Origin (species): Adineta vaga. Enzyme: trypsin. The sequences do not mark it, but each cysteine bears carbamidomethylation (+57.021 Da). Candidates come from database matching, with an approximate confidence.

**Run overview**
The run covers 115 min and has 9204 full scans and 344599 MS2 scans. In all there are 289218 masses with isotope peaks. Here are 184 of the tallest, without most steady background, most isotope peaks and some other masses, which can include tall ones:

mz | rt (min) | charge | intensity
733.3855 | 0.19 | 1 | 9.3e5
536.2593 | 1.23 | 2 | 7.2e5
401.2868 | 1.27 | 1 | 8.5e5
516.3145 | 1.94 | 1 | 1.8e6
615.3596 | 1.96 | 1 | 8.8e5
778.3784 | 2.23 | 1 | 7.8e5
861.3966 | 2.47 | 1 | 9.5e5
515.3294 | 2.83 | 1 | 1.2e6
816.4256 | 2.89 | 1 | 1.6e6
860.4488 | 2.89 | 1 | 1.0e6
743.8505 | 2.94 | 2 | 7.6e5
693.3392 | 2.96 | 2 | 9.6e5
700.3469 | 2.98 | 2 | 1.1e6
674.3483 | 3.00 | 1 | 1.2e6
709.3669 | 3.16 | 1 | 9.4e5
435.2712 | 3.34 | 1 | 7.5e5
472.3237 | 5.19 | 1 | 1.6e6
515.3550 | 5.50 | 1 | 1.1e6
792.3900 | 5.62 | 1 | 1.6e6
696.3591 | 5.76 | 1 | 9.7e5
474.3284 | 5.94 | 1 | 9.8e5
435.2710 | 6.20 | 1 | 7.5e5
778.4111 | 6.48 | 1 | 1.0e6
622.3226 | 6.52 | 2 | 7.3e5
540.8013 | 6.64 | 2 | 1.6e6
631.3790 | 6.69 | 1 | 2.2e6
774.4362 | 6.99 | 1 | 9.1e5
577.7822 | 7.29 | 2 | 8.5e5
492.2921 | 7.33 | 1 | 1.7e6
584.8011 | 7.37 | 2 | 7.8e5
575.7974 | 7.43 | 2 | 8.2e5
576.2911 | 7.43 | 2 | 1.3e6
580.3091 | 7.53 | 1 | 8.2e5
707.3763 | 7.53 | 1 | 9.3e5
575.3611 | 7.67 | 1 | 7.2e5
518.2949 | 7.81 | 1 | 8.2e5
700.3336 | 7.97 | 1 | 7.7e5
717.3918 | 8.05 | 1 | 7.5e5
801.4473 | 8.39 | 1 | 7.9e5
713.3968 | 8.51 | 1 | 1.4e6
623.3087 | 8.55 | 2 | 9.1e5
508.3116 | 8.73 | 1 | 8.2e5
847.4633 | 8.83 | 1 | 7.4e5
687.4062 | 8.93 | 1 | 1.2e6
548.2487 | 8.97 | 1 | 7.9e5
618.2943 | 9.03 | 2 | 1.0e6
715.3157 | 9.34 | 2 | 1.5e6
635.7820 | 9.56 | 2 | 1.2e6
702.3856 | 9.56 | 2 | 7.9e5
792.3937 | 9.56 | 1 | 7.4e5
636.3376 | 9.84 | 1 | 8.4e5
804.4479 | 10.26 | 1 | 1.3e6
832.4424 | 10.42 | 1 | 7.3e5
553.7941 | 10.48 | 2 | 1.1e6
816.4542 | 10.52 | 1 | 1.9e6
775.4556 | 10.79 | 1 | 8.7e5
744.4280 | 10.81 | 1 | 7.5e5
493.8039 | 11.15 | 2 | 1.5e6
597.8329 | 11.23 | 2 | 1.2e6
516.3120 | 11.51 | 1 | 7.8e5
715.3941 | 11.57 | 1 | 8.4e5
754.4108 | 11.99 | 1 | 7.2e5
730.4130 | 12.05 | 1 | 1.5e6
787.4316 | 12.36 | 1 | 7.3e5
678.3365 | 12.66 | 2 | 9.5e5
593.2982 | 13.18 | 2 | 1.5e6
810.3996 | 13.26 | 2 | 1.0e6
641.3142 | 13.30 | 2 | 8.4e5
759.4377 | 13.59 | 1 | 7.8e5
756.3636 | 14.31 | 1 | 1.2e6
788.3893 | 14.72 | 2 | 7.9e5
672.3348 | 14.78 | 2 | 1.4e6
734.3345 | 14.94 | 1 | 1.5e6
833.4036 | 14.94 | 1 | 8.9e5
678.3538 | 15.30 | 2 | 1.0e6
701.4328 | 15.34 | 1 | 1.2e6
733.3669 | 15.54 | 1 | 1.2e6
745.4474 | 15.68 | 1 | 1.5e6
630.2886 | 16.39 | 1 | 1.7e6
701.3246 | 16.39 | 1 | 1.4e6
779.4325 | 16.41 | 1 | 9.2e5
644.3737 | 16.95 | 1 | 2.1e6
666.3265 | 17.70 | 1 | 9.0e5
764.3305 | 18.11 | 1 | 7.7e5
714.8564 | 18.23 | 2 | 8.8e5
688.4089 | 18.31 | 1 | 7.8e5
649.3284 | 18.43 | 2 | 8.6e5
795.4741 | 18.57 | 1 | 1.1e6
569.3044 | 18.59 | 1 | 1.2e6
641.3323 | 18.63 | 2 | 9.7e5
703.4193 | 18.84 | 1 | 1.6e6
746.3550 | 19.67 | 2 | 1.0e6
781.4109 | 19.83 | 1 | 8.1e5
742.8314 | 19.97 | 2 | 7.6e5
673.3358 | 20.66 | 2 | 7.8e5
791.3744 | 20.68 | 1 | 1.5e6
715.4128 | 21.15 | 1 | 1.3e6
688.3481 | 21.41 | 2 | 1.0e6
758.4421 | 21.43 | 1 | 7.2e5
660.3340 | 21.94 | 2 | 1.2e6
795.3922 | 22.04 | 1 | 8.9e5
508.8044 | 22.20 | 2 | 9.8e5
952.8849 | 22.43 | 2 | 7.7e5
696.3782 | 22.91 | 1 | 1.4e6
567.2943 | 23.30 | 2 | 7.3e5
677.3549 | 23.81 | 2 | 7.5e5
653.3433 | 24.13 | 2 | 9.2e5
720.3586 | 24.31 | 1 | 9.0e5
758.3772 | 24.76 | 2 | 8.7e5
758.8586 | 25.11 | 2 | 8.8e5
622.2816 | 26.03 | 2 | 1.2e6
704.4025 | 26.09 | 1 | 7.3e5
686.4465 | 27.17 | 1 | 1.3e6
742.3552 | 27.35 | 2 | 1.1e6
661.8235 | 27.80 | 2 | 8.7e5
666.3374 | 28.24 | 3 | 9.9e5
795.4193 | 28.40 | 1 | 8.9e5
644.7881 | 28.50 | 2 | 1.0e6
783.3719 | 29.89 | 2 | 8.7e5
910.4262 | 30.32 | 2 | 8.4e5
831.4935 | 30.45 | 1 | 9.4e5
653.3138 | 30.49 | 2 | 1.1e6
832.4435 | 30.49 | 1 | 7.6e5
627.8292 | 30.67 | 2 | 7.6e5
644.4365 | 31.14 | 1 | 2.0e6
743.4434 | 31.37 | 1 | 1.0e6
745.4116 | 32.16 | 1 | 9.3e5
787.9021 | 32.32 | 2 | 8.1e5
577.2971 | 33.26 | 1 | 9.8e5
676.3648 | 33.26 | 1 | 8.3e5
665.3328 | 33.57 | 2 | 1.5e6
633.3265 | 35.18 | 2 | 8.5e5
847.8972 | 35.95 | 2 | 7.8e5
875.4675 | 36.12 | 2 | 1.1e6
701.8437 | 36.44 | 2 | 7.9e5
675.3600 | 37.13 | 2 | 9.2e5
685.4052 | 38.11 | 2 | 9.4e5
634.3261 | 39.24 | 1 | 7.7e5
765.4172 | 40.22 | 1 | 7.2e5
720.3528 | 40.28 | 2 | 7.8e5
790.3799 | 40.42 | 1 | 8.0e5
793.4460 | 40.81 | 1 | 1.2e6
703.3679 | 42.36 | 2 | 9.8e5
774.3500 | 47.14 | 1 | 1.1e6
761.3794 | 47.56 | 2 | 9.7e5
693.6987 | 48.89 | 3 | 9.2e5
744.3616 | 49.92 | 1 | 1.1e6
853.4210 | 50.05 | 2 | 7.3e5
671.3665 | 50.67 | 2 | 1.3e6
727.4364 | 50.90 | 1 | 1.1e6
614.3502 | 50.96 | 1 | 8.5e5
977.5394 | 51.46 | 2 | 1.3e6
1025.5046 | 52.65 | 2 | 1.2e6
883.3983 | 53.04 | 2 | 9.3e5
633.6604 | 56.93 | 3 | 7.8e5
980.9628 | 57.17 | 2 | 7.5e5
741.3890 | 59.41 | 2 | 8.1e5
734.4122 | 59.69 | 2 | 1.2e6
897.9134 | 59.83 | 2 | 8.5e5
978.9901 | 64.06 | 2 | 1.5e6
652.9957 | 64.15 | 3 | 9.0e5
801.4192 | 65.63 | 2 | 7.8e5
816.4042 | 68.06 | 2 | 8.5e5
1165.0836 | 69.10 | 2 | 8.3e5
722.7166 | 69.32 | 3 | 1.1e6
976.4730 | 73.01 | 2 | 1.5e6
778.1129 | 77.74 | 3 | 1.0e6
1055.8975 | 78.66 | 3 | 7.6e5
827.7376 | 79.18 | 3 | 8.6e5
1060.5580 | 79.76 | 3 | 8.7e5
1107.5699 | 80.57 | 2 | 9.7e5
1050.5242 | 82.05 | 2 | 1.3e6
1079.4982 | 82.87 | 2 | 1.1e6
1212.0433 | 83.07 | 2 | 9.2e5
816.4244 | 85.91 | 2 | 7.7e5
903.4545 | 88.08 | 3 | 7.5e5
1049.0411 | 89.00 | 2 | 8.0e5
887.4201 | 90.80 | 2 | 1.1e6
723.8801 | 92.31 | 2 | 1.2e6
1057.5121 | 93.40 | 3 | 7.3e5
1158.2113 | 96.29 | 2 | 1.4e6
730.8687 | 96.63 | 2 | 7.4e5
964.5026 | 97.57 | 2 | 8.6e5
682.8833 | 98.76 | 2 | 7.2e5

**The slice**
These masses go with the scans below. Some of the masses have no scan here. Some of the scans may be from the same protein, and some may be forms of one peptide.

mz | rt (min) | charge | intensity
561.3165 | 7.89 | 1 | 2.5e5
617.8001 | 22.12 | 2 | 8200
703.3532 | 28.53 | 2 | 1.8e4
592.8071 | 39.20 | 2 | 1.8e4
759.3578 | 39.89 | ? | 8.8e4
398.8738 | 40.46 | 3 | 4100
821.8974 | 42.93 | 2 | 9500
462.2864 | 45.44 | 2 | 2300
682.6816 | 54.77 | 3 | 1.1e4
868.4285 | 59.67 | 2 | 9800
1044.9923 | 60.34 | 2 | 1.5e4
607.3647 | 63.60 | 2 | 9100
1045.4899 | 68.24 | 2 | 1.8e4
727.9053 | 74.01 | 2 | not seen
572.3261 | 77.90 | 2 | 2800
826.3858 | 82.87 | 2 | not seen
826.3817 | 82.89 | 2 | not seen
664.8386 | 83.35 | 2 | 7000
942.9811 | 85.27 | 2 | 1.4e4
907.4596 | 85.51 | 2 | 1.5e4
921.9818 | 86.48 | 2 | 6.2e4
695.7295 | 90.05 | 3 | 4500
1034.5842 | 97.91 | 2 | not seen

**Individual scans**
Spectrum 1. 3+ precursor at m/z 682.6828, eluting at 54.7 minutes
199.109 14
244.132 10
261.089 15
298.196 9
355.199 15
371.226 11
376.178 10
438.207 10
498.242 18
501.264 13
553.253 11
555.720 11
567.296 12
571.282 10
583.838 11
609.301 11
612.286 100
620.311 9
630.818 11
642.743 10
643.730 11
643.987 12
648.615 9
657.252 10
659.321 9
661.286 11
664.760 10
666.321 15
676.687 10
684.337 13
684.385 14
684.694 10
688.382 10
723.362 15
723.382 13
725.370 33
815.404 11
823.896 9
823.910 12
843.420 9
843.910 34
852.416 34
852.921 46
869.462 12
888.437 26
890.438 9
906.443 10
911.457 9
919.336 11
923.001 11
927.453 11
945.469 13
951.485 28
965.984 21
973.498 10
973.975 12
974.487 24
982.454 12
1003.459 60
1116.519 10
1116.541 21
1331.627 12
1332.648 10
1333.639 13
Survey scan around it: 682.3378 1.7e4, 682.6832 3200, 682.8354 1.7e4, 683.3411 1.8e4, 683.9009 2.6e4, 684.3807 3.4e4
Matched peaks: nothing assigned
Possible peptides: none found

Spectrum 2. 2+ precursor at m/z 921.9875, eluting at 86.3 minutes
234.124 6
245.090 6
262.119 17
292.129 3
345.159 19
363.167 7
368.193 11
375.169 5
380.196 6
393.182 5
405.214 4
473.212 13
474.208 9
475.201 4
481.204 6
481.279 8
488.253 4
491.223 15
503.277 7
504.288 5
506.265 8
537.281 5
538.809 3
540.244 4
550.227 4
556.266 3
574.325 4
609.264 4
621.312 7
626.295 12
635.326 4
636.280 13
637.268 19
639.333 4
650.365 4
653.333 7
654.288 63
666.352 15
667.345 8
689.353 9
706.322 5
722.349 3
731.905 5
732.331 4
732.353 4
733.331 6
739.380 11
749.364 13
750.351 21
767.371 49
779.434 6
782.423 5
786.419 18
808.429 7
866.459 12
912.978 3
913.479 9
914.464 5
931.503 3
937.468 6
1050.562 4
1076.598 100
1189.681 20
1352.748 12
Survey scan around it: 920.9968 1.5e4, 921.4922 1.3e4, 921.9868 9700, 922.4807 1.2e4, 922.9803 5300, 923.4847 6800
Matched peaks: 503.277 is y4; 666.352 is y5; 779.434 is y6; 866.459 is y7; 1076.598 is y9; 538.809 is y9^2; 1189.681 is y10; 1352.748 is y11; 262.119 is b2; 363.167 is b3; 491.223 is b4; 654.288 is b5; 767.371 is b6; 481.279 is y8-18^2; 731.905 is y12-18^2; 782.423 is y13-18^2; 245.090 is b2-17; 345.159 is b3-18; 473.212 is b4-18; 636.280 is b5-18; 637.268 is b5-17; 749.364 is b6-18; 750.351 is b6-17; 234.124 is a2; 626.295 is a5; 739.380 is a6; 912.978 is parent-18^2; 913.479 is parent-17^2; 292.129 is internal QY; 405.214 is internal QYI; 540.244 is internal FTQY; 574.325 is internal PLSLY; 689.353 is internal PLSLYD
Possible peptides:
  NFTQYIPLSLYDLQK 0.99

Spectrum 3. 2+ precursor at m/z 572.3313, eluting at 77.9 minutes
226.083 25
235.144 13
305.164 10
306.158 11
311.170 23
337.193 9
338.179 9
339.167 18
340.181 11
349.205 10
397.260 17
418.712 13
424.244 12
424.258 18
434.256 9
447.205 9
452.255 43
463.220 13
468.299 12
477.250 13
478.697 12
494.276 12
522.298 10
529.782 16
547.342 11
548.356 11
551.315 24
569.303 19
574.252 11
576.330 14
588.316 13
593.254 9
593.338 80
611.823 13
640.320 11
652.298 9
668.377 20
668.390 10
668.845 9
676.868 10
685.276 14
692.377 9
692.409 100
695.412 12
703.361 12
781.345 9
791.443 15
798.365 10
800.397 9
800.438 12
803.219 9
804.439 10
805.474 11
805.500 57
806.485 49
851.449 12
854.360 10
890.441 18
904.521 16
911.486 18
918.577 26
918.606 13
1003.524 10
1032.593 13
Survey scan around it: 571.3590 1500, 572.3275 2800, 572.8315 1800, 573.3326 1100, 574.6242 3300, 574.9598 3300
Matched peaks: 522.298 is y4; 593.338 is y5; 692.409 is y6; 805.500 is y7; 918.577 is y8; 226.083 is b2; 339.167 is b3; 452.255 is b4; 551.315 is b5; 305.164 is y2-17; 311.170 is a3; 424.258 is a4
Possible peptides:
  QD(-18.01)LLVASLFR 0.85
  another sequence or form 0.15

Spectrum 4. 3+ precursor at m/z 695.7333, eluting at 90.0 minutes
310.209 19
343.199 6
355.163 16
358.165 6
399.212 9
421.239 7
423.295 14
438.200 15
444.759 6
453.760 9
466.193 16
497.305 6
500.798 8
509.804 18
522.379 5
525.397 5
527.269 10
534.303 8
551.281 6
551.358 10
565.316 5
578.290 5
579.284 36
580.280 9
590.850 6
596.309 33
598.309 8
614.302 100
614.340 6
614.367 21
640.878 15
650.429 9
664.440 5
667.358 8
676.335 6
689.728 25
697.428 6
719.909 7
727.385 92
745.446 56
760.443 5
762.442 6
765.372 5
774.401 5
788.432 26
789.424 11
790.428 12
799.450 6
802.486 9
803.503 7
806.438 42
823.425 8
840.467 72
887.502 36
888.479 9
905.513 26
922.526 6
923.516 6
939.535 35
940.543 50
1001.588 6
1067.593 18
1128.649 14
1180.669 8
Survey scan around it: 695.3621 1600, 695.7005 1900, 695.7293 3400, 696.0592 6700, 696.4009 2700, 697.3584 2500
Matched peaks: 399.212 is y3; 527.269 is y4; 614.302 is y5; 727.385 is y6; 840.467 is y7; 939.535 is y8; 1067.593 is y9; 534.303 is y9^2; 1180.669 is y10; 590.850 is y10^2; 745.446 is y13^2; 355.163 is b3; 596.309 is b5; 806.438 is b7; 905.513 is b8; 922.526 is y8-17; 466.193 is b4-17; 578.290 is b5-18; 579.284 is b5-17; 676.335 is b6-17; 788.432 is b7-18; 789.424 is b7-17; 887.502 is b8-18; 888.479 is b8-17; 1128.649 is b10-18; 689.728 is parent-18^3; 423.295 is internal LPIV; 551.358 is internal PIVLQ; 650.429 is internal PIVLQV; 790.428 is b7-17 isotope
Possible peptides:
  QPEQLPIVLQVLLSQSHR 0.99

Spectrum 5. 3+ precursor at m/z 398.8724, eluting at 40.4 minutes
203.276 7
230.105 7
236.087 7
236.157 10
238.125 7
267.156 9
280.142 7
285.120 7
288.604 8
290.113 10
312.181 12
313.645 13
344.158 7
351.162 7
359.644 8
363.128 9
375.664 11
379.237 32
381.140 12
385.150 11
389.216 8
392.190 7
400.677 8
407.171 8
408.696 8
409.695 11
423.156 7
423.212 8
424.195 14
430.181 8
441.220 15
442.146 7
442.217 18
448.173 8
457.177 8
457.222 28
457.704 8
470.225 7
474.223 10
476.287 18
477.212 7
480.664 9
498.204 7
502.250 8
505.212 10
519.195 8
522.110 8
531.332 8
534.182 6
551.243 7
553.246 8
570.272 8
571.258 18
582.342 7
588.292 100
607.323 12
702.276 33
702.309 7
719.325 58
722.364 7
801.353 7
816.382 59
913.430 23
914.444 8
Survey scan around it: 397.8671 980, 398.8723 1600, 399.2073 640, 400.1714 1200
Matched peaks: 312.181 is y2; 441.220 is y3; 588.292 is y4; 719.325 is y5; 816.382 is y6; 408.696 is y6^2; 913.430 is y7; 457.222 is y7^2; 379.237 is b4; 476.287 is b5; 607.323 is b6; 423.212 is y3-18; 424.195 is y3-17; 570.272 is y4-18; 571.258 is y4-17; 702.309 is y5-17; 351.162 is y5-18^2; 505.212 is internal PMFE
Possible peptides:
  PALPPMFEHR 0.99

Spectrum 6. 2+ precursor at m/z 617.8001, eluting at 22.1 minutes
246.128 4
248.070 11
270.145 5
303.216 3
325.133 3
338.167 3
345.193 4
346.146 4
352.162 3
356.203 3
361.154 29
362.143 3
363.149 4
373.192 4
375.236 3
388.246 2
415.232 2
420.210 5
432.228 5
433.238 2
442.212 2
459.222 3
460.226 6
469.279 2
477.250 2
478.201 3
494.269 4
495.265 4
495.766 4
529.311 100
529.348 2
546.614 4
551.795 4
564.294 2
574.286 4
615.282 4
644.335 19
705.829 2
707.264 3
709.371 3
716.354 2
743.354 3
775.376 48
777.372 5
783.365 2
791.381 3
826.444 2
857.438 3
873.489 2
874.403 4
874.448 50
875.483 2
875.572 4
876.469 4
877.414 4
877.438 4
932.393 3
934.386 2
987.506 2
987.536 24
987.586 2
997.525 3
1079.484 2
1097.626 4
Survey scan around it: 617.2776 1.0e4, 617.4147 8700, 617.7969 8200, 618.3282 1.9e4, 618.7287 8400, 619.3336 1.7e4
Matched peaks: 303.216 is y2; 529.311 is y4; 644.335 is y5; 775.376 is y6; 874.448 is y7; 987.536 is y8; 494.269 is y8^2; 574.286 is y9^2; 248.070 is b2; 361.154 is b3; 460.226 is b4; 932.393 is b8; 415.232 is y3-17; 442.212 is b4-18; 432.228 is a4; 346.146 is internal VMD; 373.192 is internal CLV
Possible peptides:
  SCLVMDPEKR 0.99

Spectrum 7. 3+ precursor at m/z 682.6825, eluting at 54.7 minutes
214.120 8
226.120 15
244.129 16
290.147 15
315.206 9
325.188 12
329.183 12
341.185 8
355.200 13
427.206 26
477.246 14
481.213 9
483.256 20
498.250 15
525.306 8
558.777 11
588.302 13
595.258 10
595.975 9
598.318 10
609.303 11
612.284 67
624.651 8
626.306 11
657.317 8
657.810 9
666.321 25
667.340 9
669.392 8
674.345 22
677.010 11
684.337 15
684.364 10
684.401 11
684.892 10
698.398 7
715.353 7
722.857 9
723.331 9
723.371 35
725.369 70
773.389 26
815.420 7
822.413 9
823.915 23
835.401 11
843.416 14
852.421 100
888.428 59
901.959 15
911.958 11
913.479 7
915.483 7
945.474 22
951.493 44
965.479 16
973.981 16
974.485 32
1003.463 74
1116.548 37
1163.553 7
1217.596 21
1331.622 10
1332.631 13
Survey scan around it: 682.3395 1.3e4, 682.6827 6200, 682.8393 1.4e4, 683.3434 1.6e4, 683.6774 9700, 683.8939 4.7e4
Matched peaks: nothing assigned
Possible peptides: no confident match

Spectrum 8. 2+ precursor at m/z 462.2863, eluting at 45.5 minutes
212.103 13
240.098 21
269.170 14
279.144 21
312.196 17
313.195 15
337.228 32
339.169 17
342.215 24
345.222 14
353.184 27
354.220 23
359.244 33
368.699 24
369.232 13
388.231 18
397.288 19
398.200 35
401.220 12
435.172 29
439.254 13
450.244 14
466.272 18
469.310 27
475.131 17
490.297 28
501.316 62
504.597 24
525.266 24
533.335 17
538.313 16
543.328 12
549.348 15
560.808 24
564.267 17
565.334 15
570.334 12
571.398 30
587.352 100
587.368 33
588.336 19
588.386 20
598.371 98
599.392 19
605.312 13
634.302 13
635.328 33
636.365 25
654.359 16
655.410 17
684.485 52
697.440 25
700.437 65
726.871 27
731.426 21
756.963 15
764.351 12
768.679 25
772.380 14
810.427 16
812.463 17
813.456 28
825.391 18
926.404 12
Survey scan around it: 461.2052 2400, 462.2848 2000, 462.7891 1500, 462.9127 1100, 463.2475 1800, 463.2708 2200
Matched peaks: nothing assigned
Possible peptides: unidentified

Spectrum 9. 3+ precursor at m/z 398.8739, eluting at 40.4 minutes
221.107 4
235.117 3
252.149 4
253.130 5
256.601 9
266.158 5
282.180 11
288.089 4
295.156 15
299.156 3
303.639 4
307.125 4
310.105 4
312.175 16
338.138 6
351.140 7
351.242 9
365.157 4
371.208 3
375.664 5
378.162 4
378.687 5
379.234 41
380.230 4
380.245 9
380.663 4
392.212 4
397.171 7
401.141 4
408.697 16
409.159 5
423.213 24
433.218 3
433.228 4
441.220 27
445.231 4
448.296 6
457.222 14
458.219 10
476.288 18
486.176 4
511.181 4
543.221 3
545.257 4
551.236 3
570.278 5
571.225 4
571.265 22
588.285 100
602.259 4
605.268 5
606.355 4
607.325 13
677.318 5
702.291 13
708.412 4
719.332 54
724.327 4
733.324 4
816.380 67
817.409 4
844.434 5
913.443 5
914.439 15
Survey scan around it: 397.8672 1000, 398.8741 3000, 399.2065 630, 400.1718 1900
The same precursor as scan 5 and at about the same time. Shared peaks include that scan's y2, y3, y4, y5, y6, y6^2, y7 and y7^2.
Matched peaks: 312.175 is y2; 441.220 is y3; 588.285 is y4; 719.332 is y5; 816.380 is y6; 408.697 is y6^2; 913.443 is y7; 457.222 is y7^2; 282.180 is b3; 379.234 is b4; 476.288 is b5; 607.325 is b6; 295.156 is y2-17; 423.213 is y3-18; 570.278 is y4-18; 571.265 is y4-17; 702.291 is y5-17; 351.242 is a4
Possible peptides:
  PALPPMFEHR 0.99

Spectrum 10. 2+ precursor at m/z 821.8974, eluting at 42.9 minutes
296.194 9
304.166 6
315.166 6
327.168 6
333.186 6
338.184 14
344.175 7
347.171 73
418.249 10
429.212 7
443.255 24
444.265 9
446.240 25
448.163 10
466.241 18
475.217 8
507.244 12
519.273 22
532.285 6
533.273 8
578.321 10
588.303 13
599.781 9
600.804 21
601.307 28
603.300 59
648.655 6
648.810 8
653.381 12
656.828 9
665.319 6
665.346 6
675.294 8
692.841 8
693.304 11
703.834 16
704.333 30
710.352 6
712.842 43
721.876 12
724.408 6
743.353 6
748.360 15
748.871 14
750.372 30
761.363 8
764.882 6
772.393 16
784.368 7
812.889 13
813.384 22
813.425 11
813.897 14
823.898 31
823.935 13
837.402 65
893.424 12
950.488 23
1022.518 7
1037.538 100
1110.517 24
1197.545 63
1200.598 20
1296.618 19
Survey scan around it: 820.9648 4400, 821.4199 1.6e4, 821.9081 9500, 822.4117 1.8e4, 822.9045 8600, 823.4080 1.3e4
Matched peaks: 338.184 is y2; 466.241 is y3; 603.300 is y4; 750.372 is y5; 837.402 is y6; 950.488 is y7; 1110.517 is y8; 1197.545 is y9; 1296.618 is y10; 648.810 is y10^2; 712.842 is y11^2; 748.360 is y12^2; 347.171 is b3; 446.240 is b4; 533.273 is b5; 693.304 is b6; 893.424 is b8; 703.834 is y11-18^2; 704.333 is y11-17^2; 429.212 is b4-17; 675.294 is b6-18; 418.249 is a4; 812.889 is parent-18^2; 813.384 is parent-17^2; 315.166 is internal QVS
Possible peptides:
  FAQVSCLSFHQYR 0.99

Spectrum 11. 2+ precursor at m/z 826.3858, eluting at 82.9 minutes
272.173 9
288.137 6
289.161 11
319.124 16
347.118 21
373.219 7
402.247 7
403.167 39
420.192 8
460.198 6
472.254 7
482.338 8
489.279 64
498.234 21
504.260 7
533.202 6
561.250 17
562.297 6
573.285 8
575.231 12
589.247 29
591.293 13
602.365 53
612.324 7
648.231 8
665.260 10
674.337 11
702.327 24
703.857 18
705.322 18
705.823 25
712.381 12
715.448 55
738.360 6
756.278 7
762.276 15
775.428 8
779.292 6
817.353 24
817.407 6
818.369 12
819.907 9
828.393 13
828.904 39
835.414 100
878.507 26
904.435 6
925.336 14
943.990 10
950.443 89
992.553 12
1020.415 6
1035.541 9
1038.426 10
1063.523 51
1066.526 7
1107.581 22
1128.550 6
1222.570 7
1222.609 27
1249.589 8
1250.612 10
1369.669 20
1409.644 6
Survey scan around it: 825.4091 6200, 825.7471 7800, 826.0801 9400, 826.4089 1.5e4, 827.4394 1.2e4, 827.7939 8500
Matched peaks: 272.173 is y2; 373.219 is y3; 504.260 is y4; 591.293 is y5; 738.360 is y6; 835.414 is y7; 950.443 is y8; 1063.523 is y9; 1409.644 is y11; 705.322 is y11^2; 403.167 is b3; 589.247 is b4; 702.327 is b5; 817.353 is b6; 573.285 is y5-18; 817.407 is y7-18; 561.250 is a4; 674.337 is a5; 575.231 is internal CWID; 705.823 is y11^2 isotope
Possible peptides:
  LECWIDPFSMTPR 0.65
  LECWIDPFAM(+15.99)TPR 0.30
The fragments do not clearly separate these candidates.

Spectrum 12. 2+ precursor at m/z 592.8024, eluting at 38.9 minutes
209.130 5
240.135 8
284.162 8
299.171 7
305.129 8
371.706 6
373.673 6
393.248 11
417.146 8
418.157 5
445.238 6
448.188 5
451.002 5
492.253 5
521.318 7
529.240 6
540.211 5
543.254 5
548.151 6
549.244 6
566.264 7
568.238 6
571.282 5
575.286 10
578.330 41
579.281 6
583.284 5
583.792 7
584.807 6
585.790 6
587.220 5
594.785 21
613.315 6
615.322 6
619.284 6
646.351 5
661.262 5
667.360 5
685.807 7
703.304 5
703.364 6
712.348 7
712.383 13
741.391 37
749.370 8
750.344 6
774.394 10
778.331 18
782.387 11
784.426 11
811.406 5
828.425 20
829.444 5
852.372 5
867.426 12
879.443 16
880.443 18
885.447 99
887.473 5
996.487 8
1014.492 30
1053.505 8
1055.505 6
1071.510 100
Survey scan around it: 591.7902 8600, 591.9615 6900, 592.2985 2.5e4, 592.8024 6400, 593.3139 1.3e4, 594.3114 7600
Matched peaks: 393.248 is y3; 578.330 is y5; 741.391 is y6; 828.425 is y7; 885.447 is y8; 1014.492 is y9; 1071.510 is y10; 811.406 is y7-17; 996.487 is y9-18; 1053.505 is y10-18; 583.792 is parent-18^2
Possible peptides:
  IGEGSYGQVFK 0.99

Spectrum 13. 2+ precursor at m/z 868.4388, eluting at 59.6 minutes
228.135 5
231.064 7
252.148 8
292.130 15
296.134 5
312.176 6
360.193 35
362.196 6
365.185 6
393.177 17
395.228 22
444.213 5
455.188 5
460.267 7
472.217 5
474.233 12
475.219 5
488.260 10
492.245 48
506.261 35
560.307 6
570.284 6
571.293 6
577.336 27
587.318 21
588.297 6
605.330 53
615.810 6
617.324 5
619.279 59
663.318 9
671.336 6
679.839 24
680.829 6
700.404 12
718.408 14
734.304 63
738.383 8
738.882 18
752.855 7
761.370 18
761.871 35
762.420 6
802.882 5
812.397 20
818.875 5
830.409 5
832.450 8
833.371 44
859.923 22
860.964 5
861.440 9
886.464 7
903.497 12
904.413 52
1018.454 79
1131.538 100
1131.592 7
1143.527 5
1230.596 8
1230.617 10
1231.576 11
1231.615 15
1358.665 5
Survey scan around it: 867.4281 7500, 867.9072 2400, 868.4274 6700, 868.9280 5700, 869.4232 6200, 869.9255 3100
Matched peaks: 312.176 is y2; 472.217 is y3; 619.279 is y4; 734.304 is y5; 833.371 is y6; 904.413 is y7; 1018.454 is y8; 1131.538 is y9; 1230.596 is y10; 615.810 is y10^2; 1358.665 is y11; 679.839 is y11^2; 761.370 is y12^2; 506.261 is b4; 605.330 is b5; 718.408 is b6; 832.450 is b7; 903.497 is b8; 455.188 is y3-17; 752.855 is y12-17^2; 802.882 is y13-18^2; 360.193 is b3-18; 587.318 is b5-18; 588.297 is b5-17; 700.404 is b6-18; 886.464 is b8-17; 577.336 is a5; 859.923 is parent-17^2; 228.135 is internal QV; 292.130 is internal YQ; 393.177 is internal TYQ; 492.245 is internal TYQV
Possible peptides:
  ITYQVLNAVDFCHR 0.99

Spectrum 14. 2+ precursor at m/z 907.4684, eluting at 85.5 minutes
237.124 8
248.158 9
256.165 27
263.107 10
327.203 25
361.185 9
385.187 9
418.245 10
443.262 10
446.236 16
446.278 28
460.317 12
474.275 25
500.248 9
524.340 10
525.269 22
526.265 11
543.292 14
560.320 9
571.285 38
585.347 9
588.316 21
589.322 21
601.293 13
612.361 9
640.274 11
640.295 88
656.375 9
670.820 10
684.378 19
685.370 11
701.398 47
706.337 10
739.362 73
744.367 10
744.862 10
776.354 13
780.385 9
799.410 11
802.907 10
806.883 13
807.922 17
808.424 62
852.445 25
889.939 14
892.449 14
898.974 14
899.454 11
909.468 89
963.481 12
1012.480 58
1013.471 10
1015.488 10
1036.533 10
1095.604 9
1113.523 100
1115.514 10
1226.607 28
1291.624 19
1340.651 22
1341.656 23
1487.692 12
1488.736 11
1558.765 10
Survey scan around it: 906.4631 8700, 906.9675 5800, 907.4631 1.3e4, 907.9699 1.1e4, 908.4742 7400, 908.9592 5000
Matched peaks: 248.158 is y2; 525.269 is y4; 640.295 is y5; 739.362 is y6; 852.445 is y7; 1012.480 is y8; 1113.523 is y9; 1226.607 is y10; 1340.651 is y11; 670.820 is y11^2; 744.367 is y12^2; 1558.765 is y13; 256.165 is b3; 327.203 is b4; 474.275 is b5; 588.316 is b6; 701.398 is b7; 806.883 is y14-17^2; 571.285 is b6-17; 684.378 is b7-17; 446.278 is a5; 560.320 is a6; 446.236 is internal AFNL; 744.862 is y12^2 isotope; 1341.656 is y11 isotope
Possible peptides:
  ALAAFNLTCLVDNYTK 0.99

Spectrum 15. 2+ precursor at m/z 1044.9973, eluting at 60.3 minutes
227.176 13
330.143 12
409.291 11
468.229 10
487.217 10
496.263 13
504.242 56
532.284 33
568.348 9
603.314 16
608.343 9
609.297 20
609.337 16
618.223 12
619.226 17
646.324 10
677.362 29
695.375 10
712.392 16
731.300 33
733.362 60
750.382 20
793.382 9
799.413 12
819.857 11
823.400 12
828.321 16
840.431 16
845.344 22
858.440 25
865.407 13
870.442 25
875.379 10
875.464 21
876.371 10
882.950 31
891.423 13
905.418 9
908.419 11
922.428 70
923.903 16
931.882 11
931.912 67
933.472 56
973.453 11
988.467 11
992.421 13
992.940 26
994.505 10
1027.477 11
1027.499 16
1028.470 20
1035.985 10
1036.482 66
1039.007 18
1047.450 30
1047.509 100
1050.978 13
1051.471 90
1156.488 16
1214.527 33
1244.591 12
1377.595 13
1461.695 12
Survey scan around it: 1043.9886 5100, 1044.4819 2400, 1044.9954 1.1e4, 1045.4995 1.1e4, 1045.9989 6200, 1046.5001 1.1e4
Matched peaks: 504.242 is y4; 603.314 is y5; 750.382 is y6; 865.407 is y7; 922.428 is y8; 1051.471 is y9; 1214.527 is y10; 1377.595 is y11; 875.379 is y15^2; 931.912 is y16^2; 988.467 is y17^2; 227.176 is b2; 568.348 is b5; 712.392 is b7; 875.464 is b8; 487.217 is y4-17; 733.362 is y6-17; 608.343 is b6-17; 695.375 is b7-17; 858.440 is b8-17; 1035.985 is parent-18^2; 1036.482 is parent-17^2
Possible peptides:
  LILNNGSYYEGDFVNNEK 0.99

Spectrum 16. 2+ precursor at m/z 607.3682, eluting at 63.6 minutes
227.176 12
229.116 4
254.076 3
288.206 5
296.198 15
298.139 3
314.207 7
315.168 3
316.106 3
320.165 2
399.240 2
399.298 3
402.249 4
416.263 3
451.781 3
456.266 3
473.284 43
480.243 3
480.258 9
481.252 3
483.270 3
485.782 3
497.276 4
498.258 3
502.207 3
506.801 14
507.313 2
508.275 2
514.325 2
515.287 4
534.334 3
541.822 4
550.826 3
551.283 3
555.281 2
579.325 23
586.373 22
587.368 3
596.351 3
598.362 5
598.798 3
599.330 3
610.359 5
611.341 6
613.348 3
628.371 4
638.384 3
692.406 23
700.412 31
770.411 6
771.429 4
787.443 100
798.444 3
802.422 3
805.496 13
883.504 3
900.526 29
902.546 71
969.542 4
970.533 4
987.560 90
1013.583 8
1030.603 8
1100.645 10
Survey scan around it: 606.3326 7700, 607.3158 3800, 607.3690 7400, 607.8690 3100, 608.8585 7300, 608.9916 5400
Matched peaks: 288.206 is y2; 416.263 is y3; 473.284 is y4; 586.373 is y5; 700.412 is y6; 787.443 is y7; 900.526 is y8; 987.560 is y9; 1100.645 is y10; 550.826 is y10^2; 227.176 is b2; 314.207 is b3; 514.325 is b5; 628.371 is b6; 399.240 is y3-17; 770.411 is y7-17; 883.504 is y8-17; 969.542 is y9-18; 970.533 is y9-17; 541.822 is y10-18^2; 296.198 is b3-18; 610.359 is b6-18; 611.341 is b6-17; 598.362 is parent-18^2; 315.168 is internal ISN
Possible peptides:
  LLSISNLGQLR 0.99

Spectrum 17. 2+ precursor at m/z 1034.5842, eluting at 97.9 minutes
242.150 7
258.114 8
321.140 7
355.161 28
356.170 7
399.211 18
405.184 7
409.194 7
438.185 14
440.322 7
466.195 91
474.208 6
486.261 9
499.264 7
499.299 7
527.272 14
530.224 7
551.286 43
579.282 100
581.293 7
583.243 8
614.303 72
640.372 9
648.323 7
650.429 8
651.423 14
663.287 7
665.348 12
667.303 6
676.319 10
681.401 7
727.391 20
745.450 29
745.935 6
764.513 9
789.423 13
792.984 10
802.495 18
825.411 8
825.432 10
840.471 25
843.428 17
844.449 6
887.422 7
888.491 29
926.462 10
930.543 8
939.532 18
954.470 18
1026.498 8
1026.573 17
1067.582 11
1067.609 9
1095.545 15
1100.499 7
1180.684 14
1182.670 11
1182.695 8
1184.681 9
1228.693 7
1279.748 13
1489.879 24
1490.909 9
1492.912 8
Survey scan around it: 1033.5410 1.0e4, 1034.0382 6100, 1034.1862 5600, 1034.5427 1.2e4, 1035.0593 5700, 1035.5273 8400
Relative to scan 4, this peptide measures about 17.02 Da lighter. Shared peaks include that scan's y4, y5, y6, y7, y8, y9, y10 and y13^2. Moved by the same mass: that scan's b5 to 579.282, b7 to 789.423, b8 to 888.491.
Matched peaks: 399.211 is y3; 527.272 is y4; 614.303 is y5; 727.391 is y6; 840.471 is y7; 939.532 is y8; 1067.582 is y9; 1180.684 is y10; 1279.748 is y11; 640.372 is y11^2; 1489.879 is y13; 745.450 is y13^2; 930.543 is y16^2; 466.195 is b4; 579.282 is b5; 676.319 is b6; 789.423 is b7; 888.491 is b8; 1228.693 is b11; 792.984 is y14-18^2; 551.286 is a5; 242.150 is internal QL; 355.161 is internal PEQ; 650.429 is internal PIVLQV
Possible peptides:
  (-17.03)-QPEQLPIVLQVLLSQSHR 0.99

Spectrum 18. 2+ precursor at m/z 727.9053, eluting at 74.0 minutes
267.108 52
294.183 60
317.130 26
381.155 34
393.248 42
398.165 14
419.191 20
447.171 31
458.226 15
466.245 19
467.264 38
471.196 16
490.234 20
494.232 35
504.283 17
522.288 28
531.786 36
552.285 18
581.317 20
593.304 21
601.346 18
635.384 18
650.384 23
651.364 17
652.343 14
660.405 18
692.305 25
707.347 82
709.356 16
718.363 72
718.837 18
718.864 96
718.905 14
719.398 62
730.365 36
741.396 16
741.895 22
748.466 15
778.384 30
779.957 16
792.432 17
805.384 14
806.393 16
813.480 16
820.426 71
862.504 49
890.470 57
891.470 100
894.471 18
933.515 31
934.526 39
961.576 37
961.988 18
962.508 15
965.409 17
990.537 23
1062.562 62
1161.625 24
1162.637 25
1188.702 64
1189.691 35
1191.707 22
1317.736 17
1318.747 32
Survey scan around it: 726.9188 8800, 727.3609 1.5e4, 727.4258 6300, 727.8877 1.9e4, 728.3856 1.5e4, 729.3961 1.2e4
Matched peaks: 294.183 is y2; 393.248 is y3; 522.288 is y4; 635.384 is y5; 748.466 is y6; 862.504 is y7; 961.576 is y8; 1188.702 is y10; 1317.736 is y11; 267.108 is b2; 381.155 is b3; 494.232 is b4; 593.304 is b5; 707.347 is b6; 820.426 is b7; 933.515 is b8; 467.264 is b8^2; 1062.562 is b9; 531.786 is b9^2; 1161.625 is b10; 581.317 is b10^2; 504.283 is y4-18; 466.245 is a4; 792.432 is a7; 718.905 is parent-18^2; 719.398 is parent-17^2; 1162.637 is b10 isotope
Possible peptides:
  HENLVNLIEVFK 0.99

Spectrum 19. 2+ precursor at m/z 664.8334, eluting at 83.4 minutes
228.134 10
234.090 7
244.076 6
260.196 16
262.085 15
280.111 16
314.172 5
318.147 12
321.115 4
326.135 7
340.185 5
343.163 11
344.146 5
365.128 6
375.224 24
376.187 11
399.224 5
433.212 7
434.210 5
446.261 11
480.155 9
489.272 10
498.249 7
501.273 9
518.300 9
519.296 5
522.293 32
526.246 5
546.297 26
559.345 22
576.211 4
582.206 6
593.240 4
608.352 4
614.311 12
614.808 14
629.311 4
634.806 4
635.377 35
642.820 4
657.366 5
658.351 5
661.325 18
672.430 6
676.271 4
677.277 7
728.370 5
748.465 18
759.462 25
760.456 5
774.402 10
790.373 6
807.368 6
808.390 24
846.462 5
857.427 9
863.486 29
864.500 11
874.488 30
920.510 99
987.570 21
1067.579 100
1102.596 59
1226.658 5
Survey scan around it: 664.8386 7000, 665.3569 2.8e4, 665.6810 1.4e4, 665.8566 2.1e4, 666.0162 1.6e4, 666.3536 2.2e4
Matched peaks: 260.196 is y2; 375.224 is y3; 522.293 is y4; 635.377 is y5; 748.465 is y6; 863.486 is y7; 920.510 is y8; 1067.579 is y9; 614.311 is y10^2; 262.085 is b2; 807.368 is b7; 846.462 is y7-17; 244.076 is b2-18; 676.271 is b6-18; 234.090 is a2; 365.128 is internal CFG; 376.187 is internal LFD; 399.224 is internal GDLL; 433.212 is internal FGDL; 480.155 is internal CFGD; 489.272 is internal DLLF; 614.808 is y10^2 isotope
Possible peptides:
  TCFGDLLFDIK 0.99
Apparently also in the isolation window: NLDLDSIIAEVK (2+, m/z 665.37): 228.134 is b2; 343.163 is b3; 446.261 is y4; 559.345 is y5; 672.430 is y6; 759.462 is y7; 874.488 is y8; 987.570 is y9; 1102.596 is y10

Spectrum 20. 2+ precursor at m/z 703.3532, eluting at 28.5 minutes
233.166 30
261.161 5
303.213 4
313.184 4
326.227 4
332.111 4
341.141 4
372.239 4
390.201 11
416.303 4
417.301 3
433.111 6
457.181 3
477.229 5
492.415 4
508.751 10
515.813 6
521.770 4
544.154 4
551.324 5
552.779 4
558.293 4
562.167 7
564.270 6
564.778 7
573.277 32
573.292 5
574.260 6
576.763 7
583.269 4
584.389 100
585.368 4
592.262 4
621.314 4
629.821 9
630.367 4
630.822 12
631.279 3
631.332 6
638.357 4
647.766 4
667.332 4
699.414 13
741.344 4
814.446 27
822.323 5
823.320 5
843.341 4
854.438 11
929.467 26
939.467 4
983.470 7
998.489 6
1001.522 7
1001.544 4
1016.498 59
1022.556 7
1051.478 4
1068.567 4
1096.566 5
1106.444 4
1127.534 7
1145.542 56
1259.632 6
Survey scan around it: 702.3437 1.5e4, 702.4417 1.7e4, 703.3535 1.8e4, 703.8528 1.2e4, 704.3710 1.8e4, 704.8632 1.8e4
Matched peaks: 303.213 is y2; 416.303 is y3; 584.389 is y5; 699.414 is y6; 814.446 is y7; 929.467 is y8; 1016.498 is y9; 508.751 is y9^2; 1145.542 is y10; 573.277 is y10^2; 629.821 is y11^2; 261.161 is b2; 390.201 is b3; 477.229 is b4; 592.262 is b5; 822.323 is b7; 998.489 is y9-18; 1127.534 is y10-18; 564.270 is y10-18^2; 621.314 is y11-17^2; 574.260 is b5-18; 233.166 is a2; 332.111 is internal ESD
Possible peptides:
  FIESDDDPAIKR 0.99

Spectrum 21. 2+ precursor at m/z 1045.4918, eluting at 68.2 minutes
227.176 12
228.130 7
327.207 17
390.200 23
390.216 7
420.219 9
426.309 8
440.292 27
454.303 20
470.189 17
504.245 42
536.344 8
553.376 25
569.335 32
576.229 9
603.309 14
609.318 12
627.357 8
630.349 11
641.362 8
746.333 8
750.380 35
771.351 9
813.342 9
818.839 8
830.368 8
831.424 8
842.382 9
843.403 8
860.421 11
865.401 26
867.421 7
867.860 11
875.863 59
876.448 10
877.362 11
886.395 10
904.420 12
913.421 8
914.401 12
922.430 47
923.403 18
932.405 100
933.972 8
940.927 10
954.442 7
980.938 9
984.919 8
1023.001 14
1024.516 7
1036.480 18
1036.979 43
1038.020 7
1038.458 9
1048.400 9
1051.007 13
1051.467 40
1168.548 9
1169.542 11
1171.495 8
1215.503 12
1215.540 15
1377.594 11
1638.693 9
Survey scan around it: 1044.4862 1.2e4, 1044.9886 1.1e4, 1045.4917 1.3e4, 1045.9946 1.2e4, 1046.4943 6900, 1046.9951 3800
Against scan 15, this peptide measures about 0.99 Da heavier. Recurring here: scan 15's b2, y4, y5, y6, y7, y8, y9 and y11. Moved by the same mass, divided by the ion's charge: scan 15's b5 to 569.335, b8 to 876.448, y15^2 to 875.863, y16^2 to 932.405.
Matched peaks: 390.200 is y3; 504.245 is y4; 603.309 is y5; 750.380 is y6; 865.401 is y7; 922.430 is y8; 1051.467 is y9; 1377.594 is y11; 818.839 is y14^2; 875.863 is y15^2; 932.405 is y16^2; 227.176 is b2; 454.303 is b4; 569.335 is b5; 876.448 is b8; 1168.548 is b10; 904.420 is y8-18; 923.403 is y16-18^2; 609.318 is b6-17; 426.309 is a4; 1036.480 is parent-18^2; 1036.979 is parent-17^2; 1169.542 is b10 isotope
Possible peptides:
  LILNN(+0.98)GSYYEGDFVNNEK 0.98

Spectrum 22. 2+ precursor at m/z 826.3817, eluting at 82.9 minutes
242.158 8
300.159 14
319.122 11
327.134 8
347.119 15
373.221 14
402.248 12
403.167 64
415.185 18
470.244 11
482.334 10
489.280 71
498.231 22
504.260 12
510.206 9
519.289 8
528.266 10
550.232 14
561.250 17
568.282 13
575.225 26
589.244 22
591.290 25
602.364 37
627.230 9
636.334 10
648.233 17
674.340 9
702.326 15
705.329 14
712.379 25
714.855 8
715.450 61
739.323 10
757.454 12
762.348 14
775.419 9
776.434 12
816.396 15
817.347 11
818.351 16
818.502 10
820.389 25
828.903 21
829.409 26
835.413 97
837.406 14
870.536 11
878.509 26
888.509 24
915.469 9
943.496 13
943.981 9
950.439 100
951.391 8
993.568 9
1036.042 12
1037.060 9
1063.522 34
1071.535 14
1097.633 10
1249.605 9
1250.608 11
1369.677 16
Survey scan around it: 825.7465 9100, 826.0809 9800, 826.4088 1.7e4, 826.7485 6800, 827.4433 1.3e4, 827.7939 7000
Matched peaks: 373.221 is y3; 504.260 is y4; 591.290 is y5; 835.413 is y7; 950.439 is y8; 1063.522 is y9; 1249.605 is y10; 705.329 is y11^2; 403.167 is b3; 589.244 is b4; 702.326 is b5; 817.347 is b6; 561.250 is a4; 575.225 is internal CWID; 1250.608 is y10 isotope
Possible peptides:
  LECWIDPFSMTPR 0.65
  LECWIDPFAM(+15.99)TPR 0.30
The fragments do not clearly separate these candidates.

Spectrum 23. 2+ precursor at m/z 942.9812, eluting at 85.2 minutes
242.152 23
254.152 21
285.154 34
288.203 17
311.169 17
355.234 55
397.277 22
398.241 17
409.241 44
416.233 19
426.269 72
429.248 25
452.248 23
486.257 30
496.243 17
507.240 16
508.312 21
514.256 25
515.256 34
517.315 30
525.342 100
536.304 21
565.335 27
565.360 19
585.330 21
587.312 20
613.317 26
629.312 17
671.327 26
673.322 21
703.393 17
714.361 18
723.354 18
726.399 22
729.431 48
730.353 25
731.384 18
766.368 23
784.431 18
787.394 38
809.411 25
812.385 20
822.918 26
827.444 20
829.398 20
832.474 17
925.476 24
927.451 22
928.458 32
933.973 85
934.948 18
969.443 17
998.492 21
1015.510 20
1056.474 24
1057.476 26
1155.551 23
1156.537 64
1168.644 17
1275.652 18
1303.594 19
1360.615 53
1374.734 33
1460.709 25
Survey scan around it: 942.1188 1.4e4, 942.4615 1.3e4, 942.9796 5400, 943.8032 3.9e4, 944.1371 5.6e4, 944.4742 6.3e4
Matched peaks: 452.248 is y4; 927.451 is y9; 1156.537 is y11; 1303.594 is y12; 1360.615 is y13; 730.353 is y14^2; 242.152 is b2; 355.234 is b3; 426.269 is b4; 525.342 is b5; 729.431 is b7; 1015.510 is b10; 766.368 is y7-17; 409.241 is b4-17; 508.312 is b5-17; 565.335 is b6-17; 998.492 is b10-17; 933.973 is parent-18^2; 397.277 is internal LLAV
Possible peptides:
  QLLAVGFNDGSLSMFTGK 0.50
  QLLAVGFNDGSISMFTGK 0.50
Leucine and isoleucine cannot be told apart here.
Apparently also in the isolation window: NIGIFWVSCEAGTYIR (2+, m/z 943.47): 285.154 is b3; 288.203 is y2; 398.241 is b4; 731.384 is b6; 809.411 is y7; 969.443 is y8; 1056.474 is y9; 1155.551 is y10

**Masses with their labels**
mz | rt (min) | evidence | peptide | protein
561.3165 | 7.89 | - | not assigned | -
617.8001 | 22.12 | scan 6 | SCLVMDPEKR | cyclin-dependent kinase (A0A815QKR8)
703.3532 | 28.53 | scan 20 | FIESDDDPAIKR | cyclin-dependent kinase (A0A815QKR8)
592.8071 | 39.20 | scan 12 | IGEGSYGQVFK | cyclin-dependent kinase (A0A815QKR8)
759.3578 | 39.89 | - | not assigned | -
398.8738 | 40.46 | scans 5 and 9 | PALPPMFEHR | Raptor N-terminal CASPase-like domain-containing protein (A0A815HFU7)
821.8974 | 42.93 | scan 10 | FAQVSCLSFHQYR | a variant or close relative of Raptor N-terminal CASPase-like domain-containing protein (A0A815HFU7)
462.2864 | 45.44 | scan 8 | not assigned | -
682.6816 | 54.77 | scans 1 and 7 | not assigned | -
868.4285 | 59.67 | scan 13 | ITYQVLNAVDFCHR | cyclin-dependent kinase (A0A815QKR8)
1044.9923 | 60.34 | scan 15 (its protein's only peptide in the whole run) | LILNNGSYYEGDFVNNEK | Uncharacterized protein (A0A815W9H3) (rests on one peptide)
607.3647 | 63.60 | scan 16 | LLSISNLGQLR | Raptor N-terminal CASPase-like domain-containing protein (A0A815HFU7)
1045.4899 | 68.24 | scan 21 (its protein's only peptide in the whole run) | LILNN(+0.98)GSYYEGDFVNNEK | Uncharacterized protein (A0A815W9H3) (rests on one peptide)
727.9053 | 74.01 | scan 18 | HENLVNLIEVFK | cyclin-dependent kinase (A0A815QKR8)
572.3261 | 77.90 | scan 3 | QD(-18.01)LLVASLFR | Raptor N-terminal CASPase-like domain-containing protein (A0A815HFU7)
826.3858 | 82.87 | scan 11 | LECWIDPFSMTPR (uncertain) | Raptor N-terminal CASPase-like domain-containing protein (A0A815HFU7), if the peptide is right
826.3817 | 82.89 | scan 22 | LECWIDPFSMTPR (uncertain) | Raptor N-terminal CASPase-like domain-containing protein (A0A815HFU7), if the peptide is right
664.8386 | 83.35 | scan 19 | TCFGDLLFDIK | Raptor N-terminal CASPase-like domain-containing protein (A0A815HFU7)
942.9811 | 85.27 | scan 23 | QLLAVGFNDGSLSMFTGK (I or L uncertain) | Raptor N-terminal CASPase-like domain-containing protein (A0A815HFU7)
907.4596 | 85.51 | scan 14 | ALAAFNLTCLVDNYTK | Raptor N-terminal CASPase-like domain-containing protein (A0A815HFU7)
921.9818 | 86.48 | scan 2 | NFTQYIPLSLYDLQK | Raptor N-terminal CASPase-like domain-containing protein (A0A815HFU7)
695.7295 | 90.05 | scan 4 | QPEQLPIVLQVLLSQSHR | Raptor N-terminal CASPase-like domain-containing protein (A0A815HFU7)
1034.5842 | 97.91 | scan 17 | (-17.03)-QPEQLPIVLQVLLSQSHR | Raptor N-terminal CASPase-like domain-containing protein (A0A815HFU7)

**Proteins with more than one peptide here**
- Scans 2, 3, 4, 5, 9, 10, 14, 16, 17, 19 and 23: 9 peptides of Raptor N-terminal CASPase-like domain-containing protein (XAT740_LOCUS31476, A0A815HFU7, Adineta ricciae) or of its close relatives. Scans 11 and 22 may belong here too.
- Scans 6, 12, 13, 18 and 20: 5 peptides of cyclin-dependent kinase (BJG266_LOCUS3105, A0A815QKR8, Adineta steineri). These scans cover residues 10-20, 35-46, 60-71, 108-121 and 241-250 of its 435 residues.